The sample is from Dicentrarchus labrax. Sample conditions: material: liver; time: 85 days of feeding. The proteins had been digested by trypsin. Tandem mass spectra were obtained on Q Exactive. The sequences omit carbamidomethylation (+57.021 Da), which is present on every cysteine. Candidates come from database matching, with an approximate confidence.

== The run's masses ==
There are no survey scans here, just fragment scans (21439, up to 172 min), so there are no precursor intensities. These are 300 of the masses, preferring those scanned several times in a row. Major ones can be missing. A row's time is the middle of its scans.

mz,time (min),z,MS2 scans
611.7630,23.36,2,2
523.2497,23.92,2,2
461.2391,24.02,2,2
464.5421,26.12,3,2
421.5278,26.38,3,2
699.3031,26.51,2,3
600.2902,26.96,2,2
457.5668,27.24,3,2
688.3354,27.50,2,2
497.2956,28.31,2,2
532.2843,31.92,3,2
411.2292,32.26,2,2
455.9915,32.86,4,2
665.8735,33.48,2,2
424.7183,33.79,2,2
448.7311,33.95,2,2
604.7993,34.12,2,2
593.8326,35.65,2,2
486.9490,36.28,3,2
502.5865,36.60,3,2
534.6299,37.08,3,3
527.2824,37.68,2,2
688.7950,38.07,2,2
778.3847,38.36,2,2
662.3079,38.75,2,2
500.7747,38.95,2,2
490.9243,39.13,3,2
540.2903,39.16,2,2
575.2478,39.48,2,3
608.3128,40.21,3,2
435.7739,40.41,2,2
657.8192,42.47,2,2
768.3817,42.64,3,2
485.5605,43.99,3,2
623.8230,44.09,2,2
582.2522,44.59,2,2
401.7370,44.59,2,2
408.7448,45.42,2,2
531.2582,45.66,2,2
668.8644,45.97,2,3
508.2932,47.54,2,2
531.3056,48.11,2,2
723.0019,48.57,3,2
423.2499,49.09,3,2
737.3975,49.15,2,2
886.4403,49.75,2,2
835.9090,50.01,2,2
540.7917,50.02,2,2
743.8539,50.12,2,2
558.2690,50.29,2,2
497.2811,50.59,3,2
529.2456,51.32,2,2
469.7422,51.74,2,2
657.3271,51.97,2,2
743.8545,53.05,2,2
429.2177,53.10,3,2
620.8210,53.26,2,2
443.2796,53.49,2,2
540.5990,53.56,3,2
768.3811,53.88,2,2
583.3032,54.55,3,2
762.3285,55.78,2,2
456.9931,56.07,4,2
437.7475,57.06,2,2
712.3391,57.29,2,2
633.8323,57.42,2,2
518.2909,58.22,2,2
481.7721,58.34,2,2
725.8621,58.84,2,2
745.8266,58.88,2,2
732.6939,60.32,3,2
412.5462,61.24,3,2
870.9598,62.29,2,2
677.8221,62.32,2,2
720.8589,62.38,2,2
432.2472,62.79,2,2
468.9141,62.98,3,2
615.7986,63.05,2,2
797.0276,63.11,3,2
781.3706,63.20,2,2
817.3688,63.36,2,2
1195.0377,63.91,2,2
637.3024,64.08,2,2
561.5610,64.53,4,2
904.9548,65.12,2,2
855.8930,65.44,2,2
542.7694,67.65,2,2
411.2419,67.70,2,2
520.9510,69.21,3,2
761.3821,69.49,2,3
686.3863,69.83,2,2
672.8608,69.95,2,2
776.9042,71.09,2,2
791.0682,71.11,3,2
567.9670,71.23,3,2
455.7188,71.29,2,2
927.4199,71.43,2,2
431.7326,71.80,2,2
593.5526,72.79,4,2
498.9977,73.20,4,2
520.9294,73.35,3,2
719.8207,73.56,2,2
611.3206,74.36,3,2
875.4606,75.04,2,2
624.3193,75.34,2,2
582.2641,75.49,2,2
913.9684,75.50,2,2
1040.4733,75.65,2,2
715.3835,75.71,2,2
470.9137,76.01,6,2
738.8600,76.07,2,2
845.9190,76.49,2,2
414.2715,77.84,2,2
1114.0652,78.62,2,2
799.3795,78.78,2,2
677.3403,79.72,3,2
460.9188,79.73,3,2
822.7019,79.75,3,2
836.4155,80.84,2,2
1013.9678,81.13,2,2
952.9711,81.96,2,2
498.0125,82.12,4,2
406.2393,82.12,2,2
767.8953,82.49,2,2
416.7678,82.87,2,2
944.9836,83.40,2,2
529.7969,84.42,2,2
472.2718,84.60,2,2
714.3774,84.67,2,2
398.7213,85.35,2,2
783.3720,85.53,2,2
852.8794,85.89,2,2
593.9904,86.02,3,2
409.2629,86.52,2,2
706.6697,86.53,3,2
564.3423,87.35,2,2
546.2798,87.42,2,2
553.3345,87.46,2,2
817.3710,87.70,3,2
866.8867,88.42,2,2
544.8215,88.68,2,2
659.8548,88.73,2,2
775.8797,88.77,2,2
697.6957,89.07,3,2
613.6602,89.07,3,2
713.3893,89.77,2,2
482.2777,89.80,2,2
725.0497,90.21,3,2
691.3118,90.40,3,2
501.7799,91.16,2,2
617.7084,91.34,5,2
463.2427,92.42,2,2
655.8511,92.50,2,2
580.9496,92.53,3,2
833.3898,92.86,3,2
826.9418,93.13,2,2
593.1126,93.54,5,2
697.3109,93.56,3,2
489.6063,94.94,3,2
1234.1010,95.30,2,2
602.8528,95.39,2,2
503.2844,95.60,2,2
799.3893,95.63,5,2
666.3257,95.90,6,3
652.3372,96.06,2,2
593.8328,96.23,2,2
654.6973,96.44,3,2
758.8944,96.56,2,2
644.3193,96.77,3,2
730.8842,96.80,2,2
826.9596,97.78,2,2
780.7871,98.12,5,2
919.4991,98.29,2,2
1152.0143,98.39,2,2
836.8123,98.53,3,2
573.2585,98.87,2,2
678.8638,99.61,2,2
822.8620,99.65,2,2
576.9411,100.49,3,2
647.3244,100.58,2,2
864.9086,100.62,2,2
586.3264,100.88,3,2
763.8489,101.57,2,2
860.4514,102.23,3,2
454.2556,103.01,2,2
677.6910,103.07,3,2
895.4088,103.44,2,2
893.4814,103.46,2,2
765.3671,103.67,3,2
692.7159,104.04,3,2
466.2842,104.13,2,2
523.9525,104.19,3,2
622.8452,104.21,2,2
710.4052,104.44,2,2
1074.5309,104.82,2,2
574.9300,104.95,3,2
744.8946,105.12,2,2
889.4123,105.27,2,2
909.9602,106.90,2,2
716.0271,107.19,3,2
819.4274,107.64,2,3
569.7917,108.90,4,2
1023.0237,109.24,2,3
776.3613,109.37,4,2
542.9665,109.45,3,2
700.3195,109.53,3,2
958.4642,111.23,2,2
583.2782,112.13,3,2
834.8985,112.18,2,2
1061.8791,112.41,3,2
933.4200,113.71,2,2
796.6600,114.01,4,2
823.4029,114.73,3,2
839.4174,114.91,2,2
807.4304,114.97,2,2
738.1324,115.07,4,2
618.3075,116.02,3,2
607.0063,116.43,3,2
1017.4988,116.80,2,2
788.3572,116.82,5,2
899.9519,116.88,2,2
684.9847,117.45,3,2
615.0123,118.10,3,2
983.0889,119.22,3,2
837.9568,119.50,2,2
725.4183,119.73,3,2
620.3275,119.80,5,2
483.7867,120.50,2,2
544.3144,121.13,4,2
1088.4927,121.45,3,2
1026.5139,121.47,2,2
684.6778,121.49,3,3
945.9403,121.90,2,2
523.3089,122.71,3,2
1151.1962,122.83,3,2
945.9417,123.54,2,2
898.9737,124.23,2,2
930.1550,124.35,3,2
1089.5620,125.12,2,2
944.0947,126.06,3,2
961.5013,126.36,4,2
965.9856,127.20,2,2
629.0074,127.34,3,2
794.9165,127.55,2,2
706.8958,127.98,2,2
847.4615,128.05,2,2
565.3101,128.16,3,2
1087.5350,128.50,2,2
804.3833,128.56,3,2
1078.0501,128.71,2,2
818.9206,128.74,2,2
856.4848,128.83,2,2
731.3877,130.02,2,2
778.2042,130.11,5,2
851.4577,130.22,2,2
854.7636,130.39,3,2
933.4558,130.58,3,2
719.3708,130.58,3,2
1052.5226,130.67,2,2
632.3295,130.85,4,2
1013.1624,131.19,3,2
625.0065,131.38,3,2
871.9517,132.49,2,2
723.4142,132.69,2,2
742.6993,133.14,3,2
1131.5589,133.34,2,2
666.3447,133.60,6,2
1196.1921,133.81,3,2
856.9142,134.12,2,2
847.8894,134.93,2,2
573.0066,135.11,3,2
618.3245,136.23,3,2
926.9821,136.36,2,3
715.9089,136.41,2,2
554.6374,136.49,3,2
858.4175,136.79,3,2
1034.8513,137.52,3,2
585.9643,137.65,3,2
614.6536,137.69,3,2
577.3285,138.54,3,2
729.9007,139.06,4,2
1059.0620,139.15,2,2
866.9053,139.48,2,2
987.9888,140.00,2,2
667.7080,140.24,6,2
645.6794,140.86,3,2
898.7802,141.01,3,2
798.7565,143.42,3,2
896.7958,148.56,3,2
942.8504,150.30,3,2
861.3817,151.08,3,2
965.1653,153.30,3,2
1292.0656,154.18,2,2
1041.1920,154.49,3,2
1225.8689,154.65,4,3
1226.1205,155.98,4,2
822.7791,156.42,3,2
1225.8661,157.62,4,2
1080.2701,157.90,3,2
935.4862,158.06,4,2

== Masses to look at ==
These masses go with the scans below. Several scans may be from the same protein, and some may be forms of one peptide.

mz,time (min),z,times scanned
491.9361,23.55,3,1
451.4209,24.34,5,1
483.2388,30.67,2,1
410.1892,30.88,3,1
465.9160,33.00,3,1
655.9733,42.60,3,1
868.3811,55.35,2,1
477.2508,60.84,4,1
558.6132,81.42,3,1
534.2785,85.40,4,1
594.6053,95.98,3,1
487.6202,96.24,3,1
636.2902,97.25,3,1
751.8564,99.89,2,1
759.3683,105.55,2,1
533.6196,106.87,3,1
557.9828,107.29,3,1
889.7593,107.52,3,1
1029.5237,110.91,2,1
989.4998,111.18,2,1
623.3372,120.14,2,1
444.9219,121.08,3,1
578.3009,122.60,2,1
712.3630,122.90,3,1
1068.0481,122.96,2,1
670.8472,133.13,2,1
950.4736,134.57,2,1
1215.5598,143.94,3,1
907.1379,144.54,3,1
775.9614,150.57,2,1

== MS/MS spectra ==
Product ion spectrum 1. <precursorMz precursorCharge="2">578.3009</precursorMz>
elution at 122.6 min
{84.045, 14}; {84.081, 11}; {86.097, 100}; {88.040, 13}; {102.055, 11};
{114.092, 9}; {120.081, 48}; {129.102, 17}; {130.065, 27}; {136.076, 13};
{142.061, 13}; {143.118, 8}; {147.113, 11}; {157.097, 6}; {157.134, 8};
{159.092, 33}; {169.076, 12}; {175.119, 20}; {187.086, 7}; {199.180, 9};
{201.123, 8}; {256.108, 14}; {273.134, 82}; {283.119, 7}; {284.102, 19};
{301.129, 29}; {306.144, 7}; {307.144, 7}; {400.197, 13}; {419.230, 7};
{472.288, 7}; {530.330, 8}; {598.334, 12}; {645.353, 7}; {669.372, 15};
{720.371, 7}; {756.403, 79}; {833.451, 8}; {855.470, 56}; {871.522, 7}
Fragment annotation:
mz,ion
86.097,L/I immonium
120.081,F immonium
136.076,Y immonium
159.092,W immonium
175.119,y1
273.134,a2
283.119,b2-H2O
284.102,b2-NH3
301.129,b2
306.144,int. SAF
400.197,b3
419.230,y7-H2O^2+
598.334,y4
669.372,y5
756.403,y6
855.470,y7
Suggested sequence: NWVSAFLYR
P(correct): 0.99
Not ruled out: none close
From: N-acylethanolamine-hydrolyzing acid amidase (NAAA, E6ZFN9)

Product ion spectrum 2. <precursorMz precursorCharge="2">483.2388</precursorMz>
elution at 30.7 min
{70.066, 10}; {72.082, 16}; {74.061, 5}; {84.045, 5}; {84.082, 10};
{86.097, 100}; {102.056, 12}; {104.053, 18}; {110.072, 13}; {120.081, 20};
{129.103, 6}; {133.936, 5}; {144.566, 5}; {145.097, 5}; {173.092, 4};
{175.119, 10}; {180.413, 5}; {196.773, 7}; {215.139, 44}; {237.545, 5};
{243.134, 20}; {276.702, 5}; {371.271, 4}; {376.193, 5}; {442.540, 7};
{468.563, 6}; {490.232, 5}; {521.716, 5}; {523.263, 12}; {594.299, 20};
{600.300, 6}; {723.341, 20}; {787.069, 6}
Fragment annotation:
mz,ion
84.045,E-H2O immonium
86.097,L/I immonium
102.056,E immonium
120.081,F immonium
175.119,y1
215.139,a2
243.134,b2
376.193,y3
523.263,y4
594.299,y5
723.341,y6
Suggested sequence: LEEAFNSR
P(correct): 0.99
Not ruled out: none close
From: Thimet oligopeptidase (thop1, A0A8C4EC02)

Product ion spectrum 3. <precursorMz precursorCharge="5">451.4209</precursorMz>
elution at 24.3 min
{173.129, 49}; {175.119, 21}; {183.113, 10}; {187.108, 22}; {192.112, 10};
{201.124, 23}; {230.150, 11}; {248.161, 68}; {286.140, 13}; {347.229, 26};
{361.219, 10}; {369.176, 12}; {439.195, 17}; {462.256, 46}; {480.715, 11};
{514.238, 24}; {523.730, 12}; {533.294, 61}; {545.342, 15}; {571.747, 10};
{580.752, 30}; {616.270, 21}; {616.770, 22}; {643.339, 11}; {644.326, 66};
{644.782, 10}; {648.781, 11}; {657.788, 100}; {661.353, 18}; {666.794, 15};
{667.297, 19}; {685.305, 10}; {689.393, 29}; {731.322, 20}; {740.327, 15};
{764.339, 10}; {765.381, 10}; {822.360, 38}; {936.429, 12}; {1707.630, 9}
Fragment annotation:
mz,ion
173.129,int. VT-CO
183.113,int. VT-H2O
201.124,int. VT
230.150,y2-H2O
248.161,y2
286.140,int. ADV
347.229,y3
462.256,y4
514.238,b4
523.730,b9^2+
533.294,y5
571.747,b10-H2O^2+
580.752,b10^2+
616.270,b11^2+
616.770,b11^2+ iso1
643.339,y6-H2O
644.326,y6-NH3
657.788,b12-H2O^2+
661.353,y6
666.794,b12^2+
667.297,b6-H2O
685.305,b6
731.322,b13-H2O^2+
740.327,b13^2+
822.360,b7
Suggested sequence: NRQDNGHHSNATFIQADVTK
P(correct): 0.99
Not ruled out: none close
From: phosphoethanolamine N-methyltransferase (pmt, A0A8C4F0C1)

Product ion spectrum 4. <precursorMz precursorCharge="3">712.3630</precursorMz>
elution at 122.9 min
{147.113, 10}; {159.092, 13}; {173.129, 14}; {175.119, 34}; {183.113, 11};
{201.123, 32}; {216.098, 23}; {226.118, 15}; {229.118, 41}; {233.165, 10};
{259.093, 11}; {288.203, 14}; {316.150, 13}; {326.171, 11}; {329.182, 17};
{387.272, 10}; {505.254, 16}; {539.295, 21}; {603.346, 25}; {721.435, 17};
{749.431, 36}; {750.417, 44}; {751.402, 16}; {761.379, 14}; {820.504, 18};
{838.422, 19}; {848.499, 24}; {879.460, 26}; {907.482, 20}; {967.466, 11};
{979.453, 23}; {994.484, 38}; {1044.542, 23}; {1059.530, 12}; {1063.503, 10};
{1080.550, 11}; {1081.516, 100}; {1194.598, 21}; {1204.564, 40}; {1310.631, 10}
Fragment annotation:
mz,ion
175.119,y1
216.098,b2
288.203,y2
329.182,b3
761.379,y6
979.453,y8
1204.564,y10
Suggested sequence: TNLIVNYLPQSMTQDELR
P(correct): 0.90
Not ruled out: none close
From: ELAV-like protein (LOC127360191, A0A8P4KS32)
Probable co-eluting peptide: LDISDEFSEVIR, charge 2, m/z 711.86; its peaks: b2 229.118, y3 387.272, y5 603.346, y6 750.417, y7 879.460, y8 994.484, y9 1081.516, y10 1194.598

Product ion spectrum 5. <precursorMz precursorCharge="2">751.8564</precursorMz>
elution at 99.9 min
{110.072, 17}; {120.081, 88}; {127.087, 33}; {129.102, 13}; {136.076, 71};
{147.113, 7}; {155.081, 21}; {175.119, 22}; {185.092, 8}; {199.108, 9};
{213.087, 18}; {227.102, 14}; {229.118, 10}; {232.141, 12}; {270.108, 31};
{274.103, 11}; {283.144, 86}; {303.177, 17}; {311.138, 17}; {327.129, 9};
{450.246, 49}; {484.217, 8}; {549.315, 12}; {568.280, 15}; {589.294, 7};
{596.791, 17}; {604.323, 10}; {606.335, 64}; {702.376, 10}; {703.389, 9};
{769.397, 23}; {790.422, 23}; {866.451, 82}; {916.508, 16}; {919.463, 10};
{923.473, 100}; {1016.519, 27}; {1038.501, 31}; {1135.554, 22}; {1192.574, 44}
Fragment annotation:
mz,ion
120.081,F immonium
127.087,int. GP-CO
136.076,Y immonium
155.081,int. GP
175.119,y1
185.092,int. PD-CO
213.087,int. PD
232.141,y2
270.108,int. GPD
283.144,a2
303.177,y3
311.138,b2
327.129,int. GPDG
450.246,y4
549.315,y5
568.280,y11^2+
596.791,y12^2+
606.335,y6
769.397,y7
866.451,y8
923.473,y9
1038.501,y10
1135.554,y11
1192.574,y12
Suggested sequence: FYGPDGPYGVFAGR
P(correct): 0.99
Not ruled out: none close
From: Membrane-associated progesterone receptor component 1 (pgrmc1, A0A8P4KEQ8)

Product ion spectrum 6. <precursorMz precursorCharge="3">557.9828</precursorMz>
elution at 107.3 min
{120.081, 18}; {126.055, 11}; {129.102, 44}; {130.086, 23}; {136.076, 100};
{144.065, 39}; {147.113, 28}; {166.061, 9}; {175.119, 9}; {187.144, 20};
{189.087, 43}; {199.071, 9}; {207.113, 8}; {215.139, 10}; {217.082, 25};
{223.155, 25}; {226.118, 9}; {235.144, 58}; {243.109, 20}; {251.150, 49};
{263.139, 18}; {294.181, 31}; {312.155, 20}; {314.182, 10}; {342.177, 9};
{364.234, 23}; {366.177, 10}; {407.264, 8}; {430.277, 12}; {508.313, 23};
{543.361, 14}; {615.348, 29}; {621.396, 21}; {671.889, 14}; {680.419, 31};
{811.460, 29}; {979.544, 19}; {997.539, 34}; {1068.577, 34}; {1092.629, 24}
Fragment annotation:
mz,ion
120.081,F immonium
129.102,y1-H2O
130.086,y1-NH3
147.113,y1
189.087,a2
199.071,b2-H2O
217.082,b2
294.181,y2
312.155,b3-H2O
364.234,int. ILH
366.177,int. HID
407.264,y3
508.313,y4
615.348,y10^2+
621.396,y5
671.889,y11^2+
979.544,y8
1092.629,y9
Suggested sequence: DTILHIDDKLTLFK
P(correct): 0.99
Not ruled out: none close
From: phosphoethanolamine N-methyltransferase (pmt, A0A8C4F0C1)
Probable co-eluting peptide: VYAGNVAWMHLLAAR, charge 3, m/z 557.96; its peaks: y1 175.119, b2 263.139, y4 430.277, y5 543.361, y6 680.419, y7 811.460, y8 997.539, y9 1068.577

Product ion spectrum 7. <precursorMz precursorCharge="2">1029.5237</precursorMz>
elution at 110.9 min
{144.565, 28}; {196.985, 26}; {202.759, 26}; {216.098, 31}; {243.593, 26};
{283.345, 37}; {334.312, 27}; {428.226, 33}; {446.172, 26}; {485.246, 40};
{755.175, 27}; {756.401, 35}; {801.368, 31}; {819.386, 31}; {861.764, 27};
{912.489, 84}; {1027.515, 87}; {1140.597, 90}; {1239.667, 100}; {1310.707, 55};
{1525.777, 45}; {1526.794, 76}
Fragment annotation:
mz,ion
216.098,int. SQ
428.226,y4
485.246,y5
756.401,y8
801.368,b9-H2O
819.386,b9
912.489,y10
1027.515,y11
1140.597,y12
1239.667,y13
1310.707,y14
Suggested sequence: SSSASLSQAVLDGVSALGGHSK
P(correct): 0.90
Not ruled out: none close
From: Phosphoacetylglucosamine mutase (pgm3, A0A8C4ELL2)

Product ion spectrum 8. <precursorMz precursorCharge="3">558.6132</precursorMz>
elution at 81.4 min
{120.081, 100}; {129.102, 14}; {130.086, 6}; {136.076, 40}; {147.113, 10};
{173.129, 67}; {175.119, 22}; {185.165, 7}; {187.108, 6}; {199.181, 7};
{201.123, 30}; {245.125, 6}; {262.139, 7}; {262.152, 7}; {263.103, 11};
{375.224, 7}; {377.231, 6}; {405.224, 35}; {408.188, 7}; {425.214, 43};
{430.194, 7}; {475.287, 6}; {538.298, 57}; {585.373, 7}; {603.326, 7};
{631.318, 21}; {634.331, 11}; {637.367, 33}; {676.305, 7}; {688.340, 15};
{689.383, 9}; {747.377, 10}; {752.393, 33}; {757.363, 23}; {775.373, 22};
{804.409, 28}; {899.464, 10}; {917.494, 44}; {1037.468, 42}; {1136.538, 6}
Fragment annotation:
mz,ion
120.081,F immonium
136.076,Y immonium
175.119,y1
245.125,y2-NH3
262.152,y2
263.103,int. FD
377.231,a3
405.224,b3
408.188,y3-NH3
425.214,y3
538.298,y4
603.326,a5
631.318,b5
637.367,y5
688.340,b6
747.377,a7
752.393,y6
757.363,b7-H2O
775.373,b7
899.464,y7
1037.468,b9
1136.538,b10
Suggested sequence: RTFPEGSFDVIYSR
P(correct): 0.99
Not ruled out: none close
From: phosphoethanolamine N-methyltransferase (pmt, A0A8C4F0C1)

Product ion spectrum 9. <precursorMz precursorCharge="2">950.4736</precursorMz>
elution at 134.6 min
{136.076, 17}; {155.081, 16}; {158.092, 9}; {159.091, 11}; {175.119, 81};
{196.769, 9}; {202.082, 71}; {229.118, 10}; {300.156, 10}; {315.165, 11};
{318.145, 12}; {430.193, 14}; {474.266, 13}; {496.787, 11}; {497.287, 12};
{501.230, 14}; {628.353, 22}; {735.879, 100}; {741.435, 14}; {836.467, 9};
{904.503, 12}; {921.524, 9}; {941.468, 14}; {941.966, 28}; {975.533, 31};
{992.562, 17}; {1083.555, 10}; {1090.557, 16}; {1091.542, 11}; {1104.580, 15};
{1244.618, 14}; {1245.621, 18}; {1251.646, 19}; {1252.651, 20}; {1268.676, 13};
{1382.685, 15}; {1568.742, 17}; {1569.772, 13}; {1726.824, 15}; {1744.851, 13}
Fragment annotation:
mz,ion
136.076,Y immonium
158.092,y1-NH3
175.119,y1
202.082,b2
229.118,int. ID
315.165,b3
430.193,b4
735.879,y12^2+
941.468,parent-H2O^2+
941.966,parent-NH3^2+
1568.742,y13-NH3
Suggested sequence: SNIDSMFEAYIANLRR
P(correct): 0.90
Not ruled out: none close
From: Type II keratin E3 (E3, E6ZFH2)

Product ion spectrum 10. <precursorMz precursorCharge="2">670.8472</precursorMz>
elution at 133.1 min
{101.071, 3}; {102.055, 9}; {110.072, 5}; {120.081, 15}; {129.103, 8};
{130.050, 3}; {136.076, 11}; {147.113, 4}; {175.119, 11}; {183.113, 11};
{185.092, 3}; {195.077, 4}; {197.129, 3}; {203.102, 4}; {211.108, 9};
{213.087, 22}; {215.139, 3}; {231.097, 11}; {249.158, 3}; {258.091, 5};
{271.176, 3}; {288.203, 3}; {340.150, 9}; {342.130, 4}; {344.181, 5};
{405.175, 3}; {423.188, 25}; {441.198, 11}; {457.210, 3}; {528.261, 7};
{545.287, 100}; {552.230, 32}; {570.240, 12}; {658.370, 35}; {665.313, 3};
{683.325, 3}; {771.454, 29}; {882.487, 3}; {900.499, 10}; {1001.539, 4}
Fragment annotation:
mz,ion
101.071,Q immonium
102.055,E immonium
175.119,y1
183.113,a2
203.102,int. ET-CO
211.108,b2
213.087,int. ET-H2O
231.097,int. ET
258.091,int. PC
271.176,y2-NH3
288.203,y2
340.150,b3
344.181,int. TEL
423.188,b4-H2O
441.198,b4
528.261,y4-NH3
545.287,y4
552.230,b5-H2O
570.240,b5
658.370,y5
665.313,b6-H2O
683.325,b6
771.454,y6
882.487,y7-H2O
900.499,y7
1001.539,y8
Suggested sequence: (pyro)-QVETELLPCLR
P(correct): 0.99
Not ruled out: none close
From: Aldo-keto reductase family 7, member A3 (aflatoxin aldehyde reductase) (akr7a3, A0A8P4GHN6)

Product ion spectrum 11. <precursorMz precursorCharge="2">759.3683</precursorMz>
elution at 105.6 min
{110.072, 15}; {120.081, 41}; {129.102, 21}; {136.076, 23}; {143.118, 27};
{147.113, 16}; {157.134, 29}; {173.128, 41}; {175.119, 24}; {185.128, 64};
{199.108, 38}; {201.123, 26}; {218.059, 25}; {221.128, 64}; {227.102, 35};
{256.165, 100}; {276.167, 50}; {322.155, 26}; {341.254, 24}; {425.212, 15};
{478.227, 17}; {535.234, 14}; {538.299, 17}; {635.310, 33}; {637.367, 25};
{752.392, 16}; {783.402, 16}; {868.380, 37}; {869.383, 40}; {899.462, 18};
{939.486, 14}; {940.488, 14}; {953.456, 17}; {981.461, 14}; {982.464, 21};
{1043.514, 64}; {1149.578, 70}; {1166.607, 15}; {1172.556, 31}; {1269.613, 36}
Compared with scan 8, this peptide measures about 156.10 Da lighter. Shared peaks include scan 8's y1, y3, y4, y5, y6 and y7.
Fragment annotation:
mz,ion
120.081,F immonium
136.076,Y immonium
175.119,y1
221.128,a2
425.212,y3
538.299,y4
635.310,y11^2+
637.367,y5
752.392,y6
899.462,y7
1043.514,y9
1172.556,y10
1269.613,y11
Suggested sequence: TFPEGSFDVIYSR
P(correct): 0.99
Not ruled out: none close
From: phosphoethanolamine N-methyltransferase (pmt, A0A8C4F0C1)

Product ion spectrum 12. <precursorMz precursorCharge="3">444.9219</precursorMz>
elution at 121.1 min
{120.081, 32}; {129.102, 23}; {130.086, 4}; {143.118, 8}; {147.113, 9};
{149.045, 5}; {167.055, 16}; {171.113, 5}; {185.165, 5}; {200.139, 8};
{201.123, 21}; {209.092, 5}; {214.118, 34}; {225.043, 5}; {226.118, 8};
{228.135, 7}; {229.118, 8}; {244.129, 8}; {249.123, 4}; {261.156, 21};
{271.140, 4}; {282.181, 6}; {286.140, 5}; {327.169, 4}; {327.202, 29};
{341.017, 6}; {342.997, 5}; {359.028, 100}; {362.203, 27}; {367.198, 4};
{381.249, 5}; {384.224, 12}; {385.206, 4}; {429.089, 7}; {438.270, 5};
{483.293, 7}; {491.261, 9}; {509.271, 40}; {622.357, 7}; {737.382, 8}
Fragment annotation:
mz,ion
120.081,F immonium
129.102,y1-H2O
130.086,y1-NH3
143.118,int. GI-CO
147.113,y1
171.113,int. GI
200.139,int. NL-CO
201.123,int. ID-CO
214.118,b2
228.135,int. NL
229.118,int. ID
244.129,y2-NH3
249.123,int. FT
261.156,y2
286.140,int. GID
327.202,b3
362.203,y3
384.224,int. NLVG
385.206,int. VGID
483.293,b5
491.261,y4-H2O
509.271,y4
622.357,y5
737.382,y6
Suggested sequence: VNLVGIDIFTNK
P(correct): 0.99
Not ruled out: none close
From: Eukaryotic translation initiation factor 5A (A0A8C4F0L8)

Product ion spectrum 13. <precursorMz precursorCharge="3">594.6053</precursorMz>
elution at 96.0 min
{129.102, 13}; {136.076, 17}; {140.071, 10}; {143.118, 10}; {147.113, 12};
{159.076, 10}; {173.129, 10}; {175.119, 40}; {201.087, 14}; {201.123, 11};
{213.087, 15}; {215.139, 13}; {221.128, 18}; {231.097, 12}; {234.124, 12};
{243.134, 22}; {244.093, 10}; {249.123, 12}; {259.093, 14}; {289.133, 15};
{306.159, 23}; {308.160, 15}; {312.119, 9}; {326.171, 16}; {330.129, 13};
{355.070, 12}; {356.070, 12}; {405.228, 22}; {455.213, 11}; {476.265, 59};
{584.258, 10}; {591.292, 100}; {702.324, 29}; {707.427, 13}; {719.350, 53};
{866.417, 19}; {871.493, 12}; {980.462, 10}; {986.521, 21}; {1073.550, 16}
Fragment annotation:
mz,ion
175.119,y1
201.087,int. EA
213.087,b2-H2O
215.139,int. TL
231.097,b2
243.134,int. LE
244.093,int. EN
259.093,int. EE
289.133,y2-NH3
306.159,y2
312.119,int. EEA-H2O
326.171,b3-H2O
330.129,int. EEA
405.228,y3
455.213,b4-H2O
476.265,y4
584.258,b5-H2O
591.292,y5
702.324,y6-NH3
719.350,y6
866.417,y7
980.462,y8
Suggested sequence: ETLEEAENFQDAVMR
P(correct): 0.99
Not ruled out: none close
From: N-acylethanolamine-hydrolyzing acid amidase (NAAA, E6ZFN9)

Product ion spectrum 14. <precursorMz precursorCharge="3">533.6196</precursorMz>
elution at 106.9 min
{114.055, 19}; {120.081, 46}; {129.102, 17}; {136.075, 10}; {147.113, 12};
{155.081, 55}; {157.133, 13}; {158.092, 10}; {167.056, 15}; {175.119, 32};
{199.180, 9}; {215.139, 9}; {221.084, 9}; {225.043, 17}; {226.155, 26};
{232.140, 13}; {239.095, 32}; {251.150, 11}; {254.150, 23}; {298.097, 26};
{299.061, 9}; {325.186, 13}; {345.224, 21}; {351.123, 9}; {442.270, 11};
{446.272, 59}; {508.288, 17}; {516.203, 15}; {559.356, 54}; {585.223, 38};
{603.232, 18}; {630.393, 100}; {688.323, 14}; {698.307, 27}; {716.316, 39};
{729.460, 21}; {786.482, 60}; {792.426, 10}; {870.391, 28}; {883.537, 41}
Fragment annotation:
mz,ion
120.081,F immonium
155.081,int. PG
158.092,y1-NH3
175.119,y1
215.139,int. LT
232.140,y2
254.150,int. PGV
298.097,b2
325.186,int. PGVA
345.224,y3
351.123,b3-H2O
442.270,y9^2+
446.272,y4
516.203,b4
559.356,y5
585.223,b5-H2O
603.232,b5
630.393,y6
688.323,a6
698.307,b6-H2O
716.316,b6
729.460,y7
786.482,y8
870.391,b8
883.537,y9
Suggested sequence: HCAFSLPGVALTLGR
P(correct): 0.99
Not ruled out: none close
From: Serine/threonine-protein phosphatase 4 regulatory subunit 1-like (PPP4R1L, E6ZF25)

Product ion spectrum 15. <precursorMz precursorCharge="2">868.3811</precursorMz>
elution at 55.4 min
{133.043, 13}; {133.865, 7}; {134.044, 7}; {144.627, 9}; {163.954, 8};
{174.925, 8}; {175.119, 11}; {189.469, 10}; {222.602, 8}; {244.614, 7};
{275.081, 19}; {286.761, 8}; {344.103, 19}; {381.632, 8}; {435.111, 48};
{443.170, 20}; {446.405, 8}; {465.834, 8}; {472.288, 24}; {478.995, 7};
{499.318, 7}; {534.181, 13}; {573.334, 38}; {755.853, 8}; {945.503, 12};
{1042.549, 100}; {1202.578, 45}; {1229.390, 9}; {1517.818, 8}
Fragment annotation:
mz,ion
133.043,a1
175.119,y1
275.081,b2
435.111,b3
472.288,y4
534.181,b4
573.334,y5
945.503,y9
1042.549,y10
1202.578,y11
Suggested sequence: CNCVCPGTVDTPSLR
P(correct): 0.99
Not ruled out: none close
From: Dehydrogenase/reductase SDR family member 6 (A0A8C4DI87)

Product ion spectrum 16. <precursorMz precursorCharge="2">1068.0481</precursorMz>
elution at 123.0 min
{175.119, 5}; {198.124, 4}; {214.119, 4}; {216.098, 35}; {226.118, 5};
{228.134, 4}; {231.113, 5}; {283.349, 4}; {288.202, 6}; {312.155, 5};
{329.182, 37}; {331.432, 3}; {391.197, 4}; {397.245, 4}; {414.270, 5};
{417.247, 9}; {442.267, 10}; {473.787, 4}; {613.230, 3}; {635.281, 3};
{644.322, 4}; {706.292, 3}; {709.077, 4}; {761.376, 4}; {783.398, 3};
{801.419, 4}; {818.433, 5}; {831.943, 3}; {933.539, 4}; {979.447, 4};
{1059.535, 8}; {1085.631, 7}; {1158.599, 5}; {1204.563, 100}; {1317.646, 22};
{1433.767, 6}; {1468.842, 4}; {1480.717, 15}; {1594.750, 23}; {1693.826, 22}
Same neutral mass as scan 4, in a different charge state and at about the same time. Recurring here: that scan's b2, b3, y1, y2, y6, y8 and y10.
Fragment annotation:
mz,ion
175.119,y1
198.124,int. PQ-CO
214.119,int. VN
216.098,b2
226.118,int. PQ
228.134,int. NL
288.202,y2
312.155,b3-NH3
329.182,b3
391.197,int. NYL
414.270,a4
417.247,y3
442.267,b4
761.376,y6
801.419,b7-NH3
818.433,b7
979.447,y8
1059.535,parent-NH3^2+
1204.563,y10
1317.646,y11
1480.717,y12
1594.750,y13
1693.826,y14
Suggested sequence: TNLIVNYLPQSMTQDELR
P(correct): 0.99
Not ruled out: none close
From: ELAV-like protein (LOC127360191, A0A8P4KS32)

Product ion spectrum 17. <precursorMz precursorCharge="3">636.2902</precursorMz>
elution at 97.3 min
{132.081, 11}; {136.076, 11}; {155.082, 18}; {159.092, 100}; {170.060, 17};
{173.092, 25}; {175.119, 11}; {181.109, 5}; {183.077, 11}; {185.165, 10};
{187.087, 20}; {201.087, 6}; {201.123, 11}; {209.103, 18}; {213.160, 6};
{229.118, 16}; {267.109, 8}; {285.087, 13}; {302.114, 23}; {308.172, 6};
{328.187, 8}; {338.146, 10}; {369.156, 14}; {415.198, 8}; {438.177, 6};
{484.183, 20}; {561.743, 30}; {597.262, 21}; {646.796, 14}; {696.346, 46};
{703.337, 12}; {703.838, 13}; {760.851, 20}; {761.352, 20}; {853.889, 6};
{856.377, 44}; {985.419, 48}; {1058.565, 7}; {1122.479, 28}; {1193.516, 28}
Fragment annotation:
mz,ion
136.076,Y immonium
159.092,W immonium
173.092,a2
175.119,y1
181.109,int. AH-CO
183.077,b2-H2O
185.165,int. LV-CO
201.087,b2
201.123,int. DL-CO
209.103,int. AH
213.160,int. LV
229.118,int. DL
267.109,int. HE
302.114,int. WD
308.172,int. VAH
328.187,int. DLV
338.146,int. AHE
369.156,b3-H2O
415.198,int. WDL
484.183,b4-H2O
561.743,y8^2+
597.262,y9^2+
646.796,y10^2+
696.346,y5
703.337,y11^2+
703.838,y11^2+ iso1
760.851,y12^2+
761.352,y12^2+ iso1
853.889,y13^2+
856.377,y6
985.419,y7
1122.479,y8
1193.516,y9
Suggested sequence: EAWDLVAHECPNYFR
P(correct): 0.99
Not ruled out: none close
From: Aldo-keto reductase family 7, member A3 (aflatoxin aldehyde reductase) (akr7a3, A0A8P4GHN6)

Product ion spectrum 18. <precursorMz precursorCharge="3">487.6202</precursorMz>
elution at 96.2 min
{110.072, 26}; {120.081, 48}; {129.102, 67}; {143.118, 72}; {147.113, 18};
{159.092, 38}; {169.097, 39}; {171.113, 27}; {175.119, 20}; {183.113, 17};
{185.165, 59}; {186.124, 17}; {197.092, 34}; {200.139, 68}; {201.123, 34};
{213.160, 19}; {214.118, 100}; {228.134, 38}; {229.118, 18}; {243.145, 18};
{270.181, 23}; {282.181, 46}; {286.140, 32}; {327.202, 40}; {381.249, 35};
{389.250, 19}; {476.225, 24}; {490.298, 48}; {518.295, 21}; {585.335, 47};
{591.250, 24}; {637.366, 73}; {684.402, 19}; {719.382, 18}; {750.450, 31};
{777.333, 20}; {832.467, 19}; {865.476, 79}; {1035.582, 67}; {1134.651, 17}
Relative to scan 12, the neutral mass is about 128.09 Da heavier. Recurring here: scan 12's b2, b3 and y1. Moved by the same mass: that scan's y2 to 389.250 (y3 here), y3 to 490.298 (y4 here), y4 to 637.366 (y5 here), y5 to 750.450 (y6 here), y6 to 865.476 (y7 here).
Fragment annotation:
mz,ion
120.081,F immonium
129.102,y1-H2O
143.118,int. GI-CO
147.113,y1
171.113,int. GI
185.165,int. LV-CO
186.124,a2
197.092,b2-NH3
200.139,int. NL-CO
201.123,int. ID-CO
213.160,int. LV
214.118,b2
228.134,int. NL
229.118,int. ID
243.145,int. NK
270.181,int. LVG
286.140,int. GID
327.202,b3
389.250,y3
490.298,y4
518.295,y9^2+
637.366,y5
750.450,y6
865.476,y7
1035.582,y9
1134.651,y10
Suggested sequence: VNLVGIDIFTNKK
P(correct): 0.99
Not ruled out: none close
From: Eukaryotic translation initiation factor 5A (A0A8C4F0L8)

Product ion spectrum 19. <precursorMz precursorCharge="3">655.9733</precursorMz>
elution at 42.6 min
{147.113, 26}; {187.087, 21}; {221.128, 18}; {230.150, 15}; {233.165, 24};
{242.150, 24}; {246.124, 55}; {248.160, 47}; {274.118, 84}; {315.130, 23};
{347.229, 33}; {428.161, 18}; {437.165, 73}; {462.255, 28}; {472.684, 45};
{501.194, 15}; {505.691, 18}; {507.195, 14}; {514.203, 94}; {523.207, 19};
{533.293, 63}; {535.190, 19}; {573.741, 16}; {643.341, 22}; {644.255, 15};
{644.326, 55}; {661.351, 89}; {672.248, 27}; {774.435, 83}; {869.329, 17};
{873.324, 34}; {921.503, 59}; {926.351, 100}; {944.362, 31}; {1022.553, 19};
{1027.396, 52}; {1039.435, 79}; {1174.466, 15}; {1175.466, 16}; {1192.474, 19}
Relative to scan 3, this peptide measures about 287.17 Da lighter. Shared peaks include scan 3's y2, y3, y4, y5 and y6. Moved by the same mass, divided by the ion's charge: scan 3's b7 to 535.190 (b5 here), b10^2+ to 437.165 (b8^2+ here), b11^2+ to 472.684 (b9^2+ here), b12^2+ to 523.207 (b10^2+ here).
Fragment annotation:
mz,ion
147.113,y1
230.150,y2-H2O
242.150,int. IQ
248.160,y2
315.130,int. QAD
347.229,y3
428.161,b8-H2O^2+
437.165,b8^2+
462.255,y4
472.684,b9^2+
507.195,a5
514.203,b10-H2O^2+
523.207,b10^2+
533.293,y5
535.190,b5
643.341,y6-H2O
644.255,a6
644.326,y6-NH3
661.351,y6
672.248,b6
774.435,y7
873.324,b8
921.503,y8
926.351,b9-H2O
944.362,b9
1022.553,y9
1027.396,b10-H2O
1174.466,b11-H2O
1175.466,b11-H2O iso1
1192.474,b11
Suggested sequence: (pyro)-QDNGHHSNATFIQADVTK
P(correct): 0.99
Not ruled out: none close
From: phosphoethanolamine N-methyltransferase (pmt, A0A8C4F0C1)

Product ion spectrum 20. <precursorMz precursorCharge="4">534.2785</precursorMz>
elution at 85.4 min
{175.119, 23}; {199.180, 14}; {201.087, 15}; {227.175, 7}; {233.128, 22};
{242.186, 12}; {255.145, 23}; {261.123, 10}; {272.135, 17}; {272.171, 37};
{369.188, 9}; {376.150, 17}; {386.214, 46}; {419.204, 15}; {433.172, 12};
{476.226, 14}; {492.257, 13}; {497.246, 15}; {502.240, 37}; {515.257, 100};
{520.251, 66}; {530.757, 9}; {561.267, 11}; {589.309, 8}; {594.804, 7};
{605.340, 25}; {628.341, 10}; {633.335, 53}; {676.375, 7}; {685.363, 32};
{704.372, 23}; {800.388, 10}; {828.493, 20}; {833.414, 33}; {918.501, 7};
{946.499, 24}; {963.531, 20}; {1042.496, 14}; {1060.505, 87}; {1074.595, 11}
Fragment annotation:
mz,ion
175.119,y1
201.087,int. AE
233.128,int. PY-CO
242.186,int. LK
255.145,y2-NH3
261.123,int. PY
272.135,b2
272.171,y2
369.188,y3-NH3
376.150,int. PYD
386.214,y3
419.204,b3
433.172,int. PYDG
492.257,a4
497.246,y4-H2O
502.240,b4-H2O
515.257,y4
520.251,b4
530.757,y9^2+
594.804,y10^2+
605.340,a5
628.341,y5
633.335,b5
676.375,a6
685.363,y6
704.372,b6
800.388,y7
833.414,b7
918.501,a8
946.499,b8
1042.496,y9-H2O
1060.505,y9
1074.595,b9
Suggested sequence: RDFTLAELKPYDGLENPR
P(correct): 0.99
Not ruled out: none close
From: Membrane-associated progesterone receptor component 1 (pgrmc1, A0A8P4KEQ8)

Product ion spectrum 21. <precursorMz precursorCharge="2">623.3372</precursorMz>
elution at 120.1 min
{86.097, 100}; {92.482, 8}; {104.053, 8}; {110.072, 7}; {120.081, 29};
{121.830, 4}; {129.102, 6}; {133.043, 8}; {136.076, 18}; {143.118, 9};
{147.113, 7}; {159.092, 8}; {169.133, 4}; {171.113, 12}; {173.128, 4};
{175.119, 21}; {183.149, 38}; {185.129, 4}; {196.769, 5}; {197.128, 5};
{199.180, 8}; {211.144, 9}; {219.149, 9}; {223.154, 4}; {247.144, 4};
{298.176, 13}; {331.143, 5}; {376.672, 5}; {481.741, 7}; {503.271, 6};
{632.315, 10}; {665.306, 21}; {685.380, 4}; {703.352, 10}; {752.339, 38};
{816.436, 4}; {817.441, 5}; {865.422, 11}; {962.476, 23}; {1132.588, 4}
Fragment annotation:
mz,ion
86.097,L/I immonium
104.053,M immonium
120.081,F immonium
143.118,a2
171.113,b2
175.119,y1
183.149,int. LP-CO
211.144,int. LP
298.176,int. PIS
376.672,y6^2+
481.741,y8^2+
665.306,y5
752.339,y6
865.422,y7
962.476,y8
1132.588,y10
Suggested sequence: LGLPISPFMDR
P(correct): 0.99
Not ruled out: none close
From: Phosphodiesterase (A0A8C4GJ07)

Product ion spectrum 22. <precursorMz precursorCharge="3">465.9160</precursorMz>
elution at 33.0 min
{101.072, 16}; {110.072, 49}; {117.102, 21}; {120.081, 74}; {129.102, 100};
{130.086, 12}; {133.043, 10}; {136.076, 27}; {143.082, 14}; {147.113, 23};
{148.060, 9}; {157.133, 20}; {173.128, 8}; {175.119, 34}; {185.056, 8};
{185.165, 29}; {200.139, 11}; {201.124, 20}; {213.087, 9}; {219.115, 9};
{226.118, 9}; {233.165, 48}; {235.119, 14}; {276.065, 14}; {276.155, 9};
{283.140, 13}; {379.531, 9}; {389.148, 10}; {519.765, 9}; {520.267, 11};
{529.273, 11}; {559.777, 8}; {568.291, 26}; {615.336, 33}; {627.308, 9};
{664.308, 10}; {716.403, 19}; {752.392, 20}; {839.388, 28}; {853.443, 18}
Fragment annotation:
mz,ion
101.072,Q immonium
110.072,H immonium
120.081,F immonium
175.119,y1
233.165,a2
283.140,int. PGQ
519.765,y9^2+
520.267,y9^2+ iso1
559.777,y10-NH3^2+
568.291,y10^2+
615.336,y5
627.308,b6-NH3
752.392,y6
853.443,y7
Suggested sequence: IFPGQTHGFVHR
P(correct): 0.99
Not ruled out: none close
From: Carboxymethylenebutenolidase homolog (A0A8C4I0F4)

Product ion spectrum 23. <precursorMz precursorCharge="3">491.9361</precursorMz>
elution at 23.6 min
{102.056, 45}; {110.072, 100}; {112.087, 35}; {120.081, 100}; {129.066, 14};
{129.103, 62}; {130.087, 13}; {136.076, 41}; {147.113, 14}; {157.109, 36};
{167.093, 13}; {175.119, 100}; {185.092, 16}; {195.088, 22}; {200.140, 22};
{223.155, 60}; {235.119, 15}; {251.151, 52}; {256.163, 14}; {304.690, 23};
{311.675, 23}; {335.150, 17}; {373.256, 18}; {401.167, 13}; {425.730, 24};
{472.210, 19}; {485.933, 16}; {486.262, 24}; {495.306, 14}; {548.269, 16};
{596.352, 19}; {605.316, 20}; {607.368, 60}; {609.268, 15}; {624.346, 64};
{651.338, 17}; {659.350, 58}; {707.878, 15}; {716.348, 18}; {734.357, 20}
Fragment annotation:
mz,ion
102.056,E immonium
112.087,R-NH3 immonium
136.076,Y immonium
157.109,y1-H2O
175.119,y1
311.675,y4^2+
425.730,y6^2+
485.933,parent-H2O^3+
486.262,parent-NH3^3+
495.306,b4
596.352,a5
605.316,y4-NH3
624.346,b5
659.350,y10^2+
734.357,y5-NH3
Suggested sequence: RPLQEVEQYRR
P(correct): 0.99
Not ruled out: none close
From: RNA helicase (LOC127354275, A0A8C4HW79)

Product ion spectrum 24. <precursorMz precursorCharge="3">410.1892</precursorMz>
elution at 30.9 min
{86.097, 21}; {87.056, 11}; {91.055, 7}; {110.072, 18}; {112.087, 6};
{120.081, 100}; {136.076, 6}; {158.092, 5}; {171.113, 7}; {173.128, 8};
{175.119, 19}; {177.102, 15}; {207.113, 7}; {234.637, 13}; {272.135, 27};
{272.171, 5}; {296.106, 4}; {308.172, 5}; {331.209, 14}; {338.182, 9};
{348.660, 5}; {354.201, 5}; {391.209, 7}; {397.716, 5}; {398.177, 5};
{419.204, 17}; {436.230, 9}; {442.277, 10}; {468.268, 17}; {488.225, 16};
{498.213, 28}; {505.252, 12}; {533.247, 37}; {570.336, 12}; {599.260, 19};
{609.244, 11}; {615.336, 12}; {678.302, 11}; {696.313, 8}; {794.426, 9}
Fragment annotation:
mz,ion
87.056,N immonium
112.087,R-NH3 immonium
120.081,F immonium
136.076,Y immonium
158.092,y1-NH3
175.119,y1
272.135,b2
338.182,y2
348.660,y5^2+
391.209,a3
419.204,b3
498.213,y3
505.252,a4
533.247,b4
599.260,y4
678.302,y5-H2O
696.313,y5
Suggested sequence: RDFNPTCYR
P(correct): 0.99
Not ruled out: none close
From: phosphoethanolamine N-methyltransferase (pmt, A0A8C4F0C1)

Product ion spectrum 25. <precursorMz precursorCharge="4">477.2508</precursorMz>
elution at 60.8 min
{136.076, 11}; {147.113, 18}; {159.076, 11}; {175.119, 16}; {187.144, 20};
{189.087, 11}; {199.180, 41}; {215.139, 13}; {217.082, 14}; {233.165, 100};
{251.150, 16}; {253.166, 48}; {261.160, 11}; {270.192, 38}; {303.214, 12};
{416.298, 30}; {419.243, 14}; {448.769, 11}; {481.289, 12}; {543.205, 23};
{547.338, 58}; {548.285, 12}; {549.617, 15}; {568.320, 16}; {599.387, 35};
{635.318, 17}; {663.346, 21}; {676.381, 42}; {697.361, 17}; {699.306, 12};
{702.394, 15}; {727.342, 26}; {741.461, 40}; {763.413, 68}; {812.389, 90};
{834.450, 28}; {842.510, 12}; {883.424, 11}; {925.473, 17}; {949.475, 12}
Fragment annotation:
mz,ion
147.113,y1
233.165,a2
261.160,b2
303.214,y2
416.298,y3
543.205,int. PGGSED
547.338,y4
676.381,y5
763.413,y6
834.450,y7
949.475,y8
Suggested sequence: FILRPGGSEDASEMLRK
P(correct): 0.99
Not ruled out: none close
From: Thimet oligopeptidase (thop1, A0A8C4EC02)

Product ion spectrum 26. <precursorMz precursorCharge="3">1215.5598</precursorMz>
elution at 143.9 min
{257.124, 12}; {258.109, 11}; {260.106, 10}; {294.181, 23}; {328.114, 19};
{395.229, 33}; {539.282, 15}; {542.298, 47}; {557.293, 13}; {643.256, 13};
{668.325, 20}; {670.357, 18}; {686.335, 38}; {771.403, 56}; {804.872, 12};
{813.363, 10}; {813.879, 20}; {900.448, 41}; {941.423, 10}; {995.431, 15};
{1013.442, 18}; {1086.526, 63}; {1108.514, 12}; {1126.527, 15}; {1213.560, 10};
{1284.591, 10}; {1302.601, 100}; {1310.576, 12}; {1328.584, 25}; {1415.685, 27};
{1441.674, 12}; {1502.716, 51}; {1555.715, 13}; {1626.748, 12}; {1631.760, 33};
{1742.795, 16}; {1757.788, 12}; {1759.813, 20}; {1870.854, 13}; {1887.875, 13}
Fragment annotation:
mz,ion
257.124,int. QQ
258.109,int. QE
260.106,int. MQ
294.181,y2
328.114,int. PDD
395.229,y3
539.282,b5-H2O
542.298,y4
557.293,b5
643.256,int. PDDLSD
668.325,b6-H2O
670.357,y5
686.335,b6
771.403,y6
804.872,b15-H2O^2+
813.879,b15^2+
900.448,y7
995.431,b9-H2O
1013.442,b9
1086.526,y8
1108.514,b10-H2O
1126.527,b10
1213.560,b11
1284.591,y10-H2O
1302.601,y10
1310.576,b12-H2O
1328.584,b12
1415.685,y11
1441.674,b13
1502.716,y12
1555.715,b14
1626.748,b15
1631.760,y13
1742.795,y14-NH3
1757.788,b16
1759.813,y14
1870.854,y15-NH3
1887.875,y15
Suggested sequence: EALKDEPDDLSDLNAMQQESLSEWETQFTFK
P(correct): 0.99
Not ruled out: none close
From: Membrane-associated progesterone receptor component 1 (pgrmc1, A0A8P4KEQ8)

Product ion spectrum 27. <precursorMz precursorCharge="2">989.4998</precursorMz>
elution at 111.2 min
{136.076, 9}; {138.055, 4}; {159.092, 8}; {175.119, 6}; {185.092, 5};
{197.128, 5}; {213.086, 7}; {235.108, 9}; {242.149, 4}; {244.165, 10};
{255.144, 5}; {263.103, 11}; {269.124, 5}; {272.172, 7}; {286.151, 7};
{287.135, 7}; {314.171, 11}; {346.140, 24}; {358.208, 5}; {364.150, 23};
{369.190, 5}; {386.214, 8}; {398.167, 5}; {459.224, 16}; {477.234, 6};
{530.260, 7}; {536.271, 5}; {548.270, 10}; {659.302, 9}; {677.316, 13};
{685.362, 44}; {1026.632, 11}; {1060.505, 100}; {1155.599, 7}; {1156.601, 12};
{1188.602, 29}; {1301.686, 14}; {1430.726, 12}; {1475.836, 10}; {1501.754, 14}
Relative to scan 20, the neutral mass is about 156.10 Da lighter. Recurring here: that scan's y1, y2, y3, y6 and y9. Moved by the same mass: scan 20's b3 to 263.103 (b2 here), b4 to 364.150 (b3 here), b5 to 477.234 (b4 here), b6 to 548.270 (b5 here), b7 to 677.316 (b6 here).
Fragment annotation:
mz,ion
136.076,Y immonium
175.119,y1
235.108,a2
255.144,y2-NH3
263.103,b2
272.172,y2
314.171,int. LAE
346.140,b3-H2O
364.150,b3
369.190,y3-NH3
386.214,y3
459.224,b4-H2O
477.234,b4
530.260,b5-H2O
548.270,b5
659.302,b6-H2O
677.316,b6
685.362,y6
1060.505,y9
1188.602,y10
1301.686,y11
1430.726,y12
1501.754,y13
Suggested sequence: DFTLAELKPYDGLENPR
P(correct): 0.99
Not ruled out: none close
From: Membrane-associated progesterone receptor component 1 (pgrmc1, A0A8P4KEQ8)

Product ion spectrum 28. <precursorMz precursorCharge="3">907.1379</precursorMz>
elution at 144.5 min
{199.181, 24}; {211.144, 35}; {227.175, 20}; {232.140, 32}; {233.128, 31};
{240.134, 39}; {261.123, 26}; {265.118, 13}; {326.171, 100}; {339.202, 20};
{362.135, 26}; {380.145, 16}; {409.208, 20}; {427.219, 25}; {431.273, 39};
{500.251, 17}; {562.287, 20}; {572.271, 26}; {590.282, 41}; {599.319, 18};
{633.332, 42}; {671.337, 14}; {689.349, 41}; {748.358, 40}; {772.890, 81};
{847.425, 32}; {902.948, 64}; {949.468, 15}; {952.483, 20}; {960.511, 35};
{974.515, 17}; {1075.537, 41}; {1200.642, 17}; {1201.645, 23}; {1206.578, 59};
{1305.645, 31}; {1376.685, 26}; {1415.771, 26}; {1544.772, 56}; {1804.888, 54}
Fragment annotation:
mz,ion
199.181,a2
211.144,int. LP
227.175,b2
233.128,int. PY-CO
240.134,int. PAA
261.123,int. PY
265.118,int. TY
326.171,int. PLD
339.202,int. PAAV
362.135,int. DTY-H2O
380.145,int. DTY
427.219,int. PLDT
431.273,y3
500.251,int. PYPAA
590.282,int. PLDTY
599.319,int. PYPAAV
633.332,y5
689.349,int. PLDTYV
748.358,y6
772.890,y14^2+
847.425,y7
902.948,y16^2+
952.483,y17^2+
960.511,y8
1075.537,y9
1206.578,y10
1305.645,y11
1376.685,y12
1544.772,y14
1804.888,y16
Suggested sequence: LLPLDTYVPYPAAVMDLVDSDKQR
P(correct): 0.99
Not ruled out: none close
From: Fucose mutarotase (fuom, A0A8P4KCA0)

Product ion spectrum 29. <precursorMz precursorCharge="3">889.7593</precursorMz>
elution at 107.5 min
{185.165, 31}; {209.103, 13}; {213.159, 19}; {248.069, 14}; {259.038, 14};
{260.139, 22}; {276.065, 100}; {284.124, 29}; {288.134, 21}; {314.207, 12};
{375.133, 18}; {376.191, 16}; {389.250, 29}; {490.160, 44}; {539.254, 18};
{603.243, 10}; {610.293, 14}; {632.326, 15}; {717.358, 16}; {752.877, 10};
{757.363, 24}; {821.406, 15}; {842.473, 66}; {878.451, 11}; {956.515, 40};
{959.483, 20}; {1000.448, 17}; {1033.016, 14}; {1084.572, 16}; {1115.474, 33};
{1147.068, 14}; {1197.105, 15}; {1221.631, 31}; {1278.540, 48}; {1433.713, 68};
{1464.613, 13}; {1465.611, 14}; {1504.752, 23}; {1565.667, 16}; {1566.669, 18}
Fragment annotation:
mz,ion
209.103,int. HA
248.069,a2
276.065,b2
284.124,int. APD
375.133,b3
389.250,y3
490.160,b4
603.243,b5
717.358,y12^2+
752.877,y13^2+
821.406,y14^2+
842.473,y7
956.515,y8
959.483,y16^2+
1033.016,y17^2+
1084.572,y9
1147.068,y19^2+
1221.631,y10
1433.713,y12
1504.752,y13
Suggested sequence: DCVDLFYLHAPDHQNPIQDTLR
P(correct): 0.99
Not ruled out: none close
From: Aldo-keto reductase family 7, member A3 (aflatoxin aldehyde reductase) (akr7a3, A0A8P4GHN6)

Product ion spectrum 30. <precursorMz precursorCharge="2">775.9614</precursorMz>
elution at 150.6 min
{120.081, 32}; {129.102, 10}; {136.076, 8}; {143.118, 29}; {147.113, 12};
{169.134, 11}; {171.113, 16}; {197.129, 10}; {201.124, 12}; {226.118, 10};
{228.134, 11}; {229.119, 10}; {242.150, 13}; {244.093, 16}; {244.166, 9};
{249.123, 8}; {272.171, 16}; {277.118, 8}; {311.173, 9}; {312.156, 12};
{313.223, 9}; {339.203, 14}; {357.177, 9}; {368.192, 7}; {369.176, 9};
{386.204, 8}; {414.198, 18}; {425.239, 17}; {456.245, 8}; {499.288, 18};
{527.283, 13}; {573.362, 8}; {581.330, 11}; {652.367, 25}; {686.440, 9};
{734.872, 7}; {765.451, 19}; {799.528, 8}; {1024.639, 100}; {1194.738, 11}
Fragment annotation:
mz,ion
129.102,y1-H2O
147.113,y1
228.134,int. GLG
244.093,b3
339.203,int. IPQ
357.177,b4
386.204,a5
414.198,b5
499.288,a6
527.283,b6
573.362,y5
581.330,int. PQLLE
652.367,int. PQLLEA
686.440,y6
799.528,y7
1024.639,y9
1194.738,y11
Suggested sequence: ADGLGIPQLLEAILK
P(correct): 0.99
Not ruled out: none close
From: Fucose mutarotase (fuom, A0A8P4KCA0)

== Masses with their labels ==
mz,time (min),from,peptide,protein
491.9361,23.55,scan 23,RPLQEVEQYRR,RNA helicase (A0A8C4HW79)
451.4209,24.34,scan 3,NRQDNGHHSNATFIQADVTK,pmt
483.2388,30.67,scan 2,LEEAFNSR,thop1
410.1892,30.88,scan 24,RDFNPTCYR,pmt
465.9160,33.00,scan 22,IFPGQTHGFVHR,Carboxymethylenebutenolidase homolog (A0A8C4I0F4)
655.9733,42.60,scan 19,(pyro)-QDNGHHSNATFIQADVTK,pmt
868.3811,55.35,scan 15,CNCVCPGTVDTPSLR,Dehydrogenase/reductase SDR family member 6 (A0A8C4DI87)
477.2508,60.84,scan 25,FILRPGGSEDASEMLRK,thop1
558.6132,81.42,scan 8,RTFPEGSFDVIYSR,pmt
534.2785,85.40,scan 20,RDFTLAELKPYDGLENPR,pgrmc1
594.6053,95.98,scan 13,ETLEEAENFQDAVMR,NAAA
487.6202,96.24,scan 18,VNLVGIDIFTNKK,Eukaryotic translation initiation factor 5A (A0A8C4F0L8)
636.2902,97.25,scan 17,EAWDLVAHECPNYFR,akr7a3
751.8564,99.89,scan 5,FYGPDGPYGVFAGR,pgrmc1
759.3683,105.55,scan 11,TFPEGSFDVIYSR,pmt
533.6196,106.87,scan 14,HCAFSLPGVALTLGR,PPP4R1L
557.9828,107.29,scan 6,DTILHIDDKLTLFK,pmt
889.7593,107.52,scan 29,DCVDLFYLHAPDHQNPIQDTLR,akr7a3
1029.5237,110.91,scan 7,SSSASLSQAVLDGVSALGGHSK,pgm3
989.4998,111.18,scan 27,DFTLAELKPYDGLENPR,pgrmc1
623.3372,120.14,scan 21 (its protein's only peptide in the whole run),LGLPISPFMDR,Phosphodiesterase (A0A8C4GJ07) (rests on one peptide)
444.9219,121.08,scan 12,VNLVGIDIFTNK,Eukaryotic translation initiation factor 5A (A0A8C4F0L8)
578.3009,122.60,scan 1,NWVSAFLYR,NAAA
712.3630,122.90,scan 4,TNLIVNYLPQSMTQDELR,ELAV-like protein (A0A8P4KS32)
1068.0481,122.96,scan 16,TNLIVNYLPQSMTQDELR,ELAV-like protein (A0A8P4KS32)
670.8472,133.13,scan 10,(pyro)-QVETELLPCLR,akr7a3
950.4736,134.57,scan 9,SNIDSMFEAYIANLRR,Type II keratin E3 (E6ZFH2)
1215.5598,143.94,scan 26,EALKDEPDDLSDLNAMQQESLSEWETQFTFK,pgrmc1
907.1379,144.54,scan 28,LLPLDTYVPYPAAVMDLVDSDKQR,fuom
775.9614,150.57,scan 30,ADGLGIPQLLEAILK,fuom

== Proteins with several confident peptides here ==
- Scans 1 and 13: 2 peptides of N-acylethanolamine-hydrolyzing acid amidase (NAAA, E6ZFN9). These scans cover residues 193-201 and 211-225 of its 368 residues.
- Scans 2 and 25: 2 peptides of Thimet oligopeptidase (thop1, A0A8C4EC02). These scans cover residues 272-279 and 676-692 of its 721 residues.
- Scans 3, 6, 8, 11, 19 and 24: 6 peptides of phosphoethanolamine N-methyltransferase (pmt, A0A8C4F0C1). These scans cover residues 91-110, 167-175 and 347-374 of its 496 residues.
- Scans 5, 20, 26 and 27: 4 peptides of Membrane-associated progesterone receptor component 1 (pgrmc1, A0A8P4KEQ8). These scans cover residues 60-77, 95-108 and 122-152 of its 181 residues.
- Scans 10, 17 and 29: 3 peptides of Aldo-keto reductase family 7, member A3 (aflatoxin aldehyde reductase) (akr7a3, A0A8P4GHN6). These scans cover residues 132-153, 205-215 and 344-358 of its 358 residues.
- Scans 12 and 18: 2 peptides of Eukaryotic translation initiation factor 5A (A0A8C4F0L8). These scans cover residues 57-69 of its 137 residues.
- Scans 28 and 30: 2 peptides of Fucose mutarotase (fuom, A0A8P4KCA0). These scans cover residues 50-88 of its 154 residues.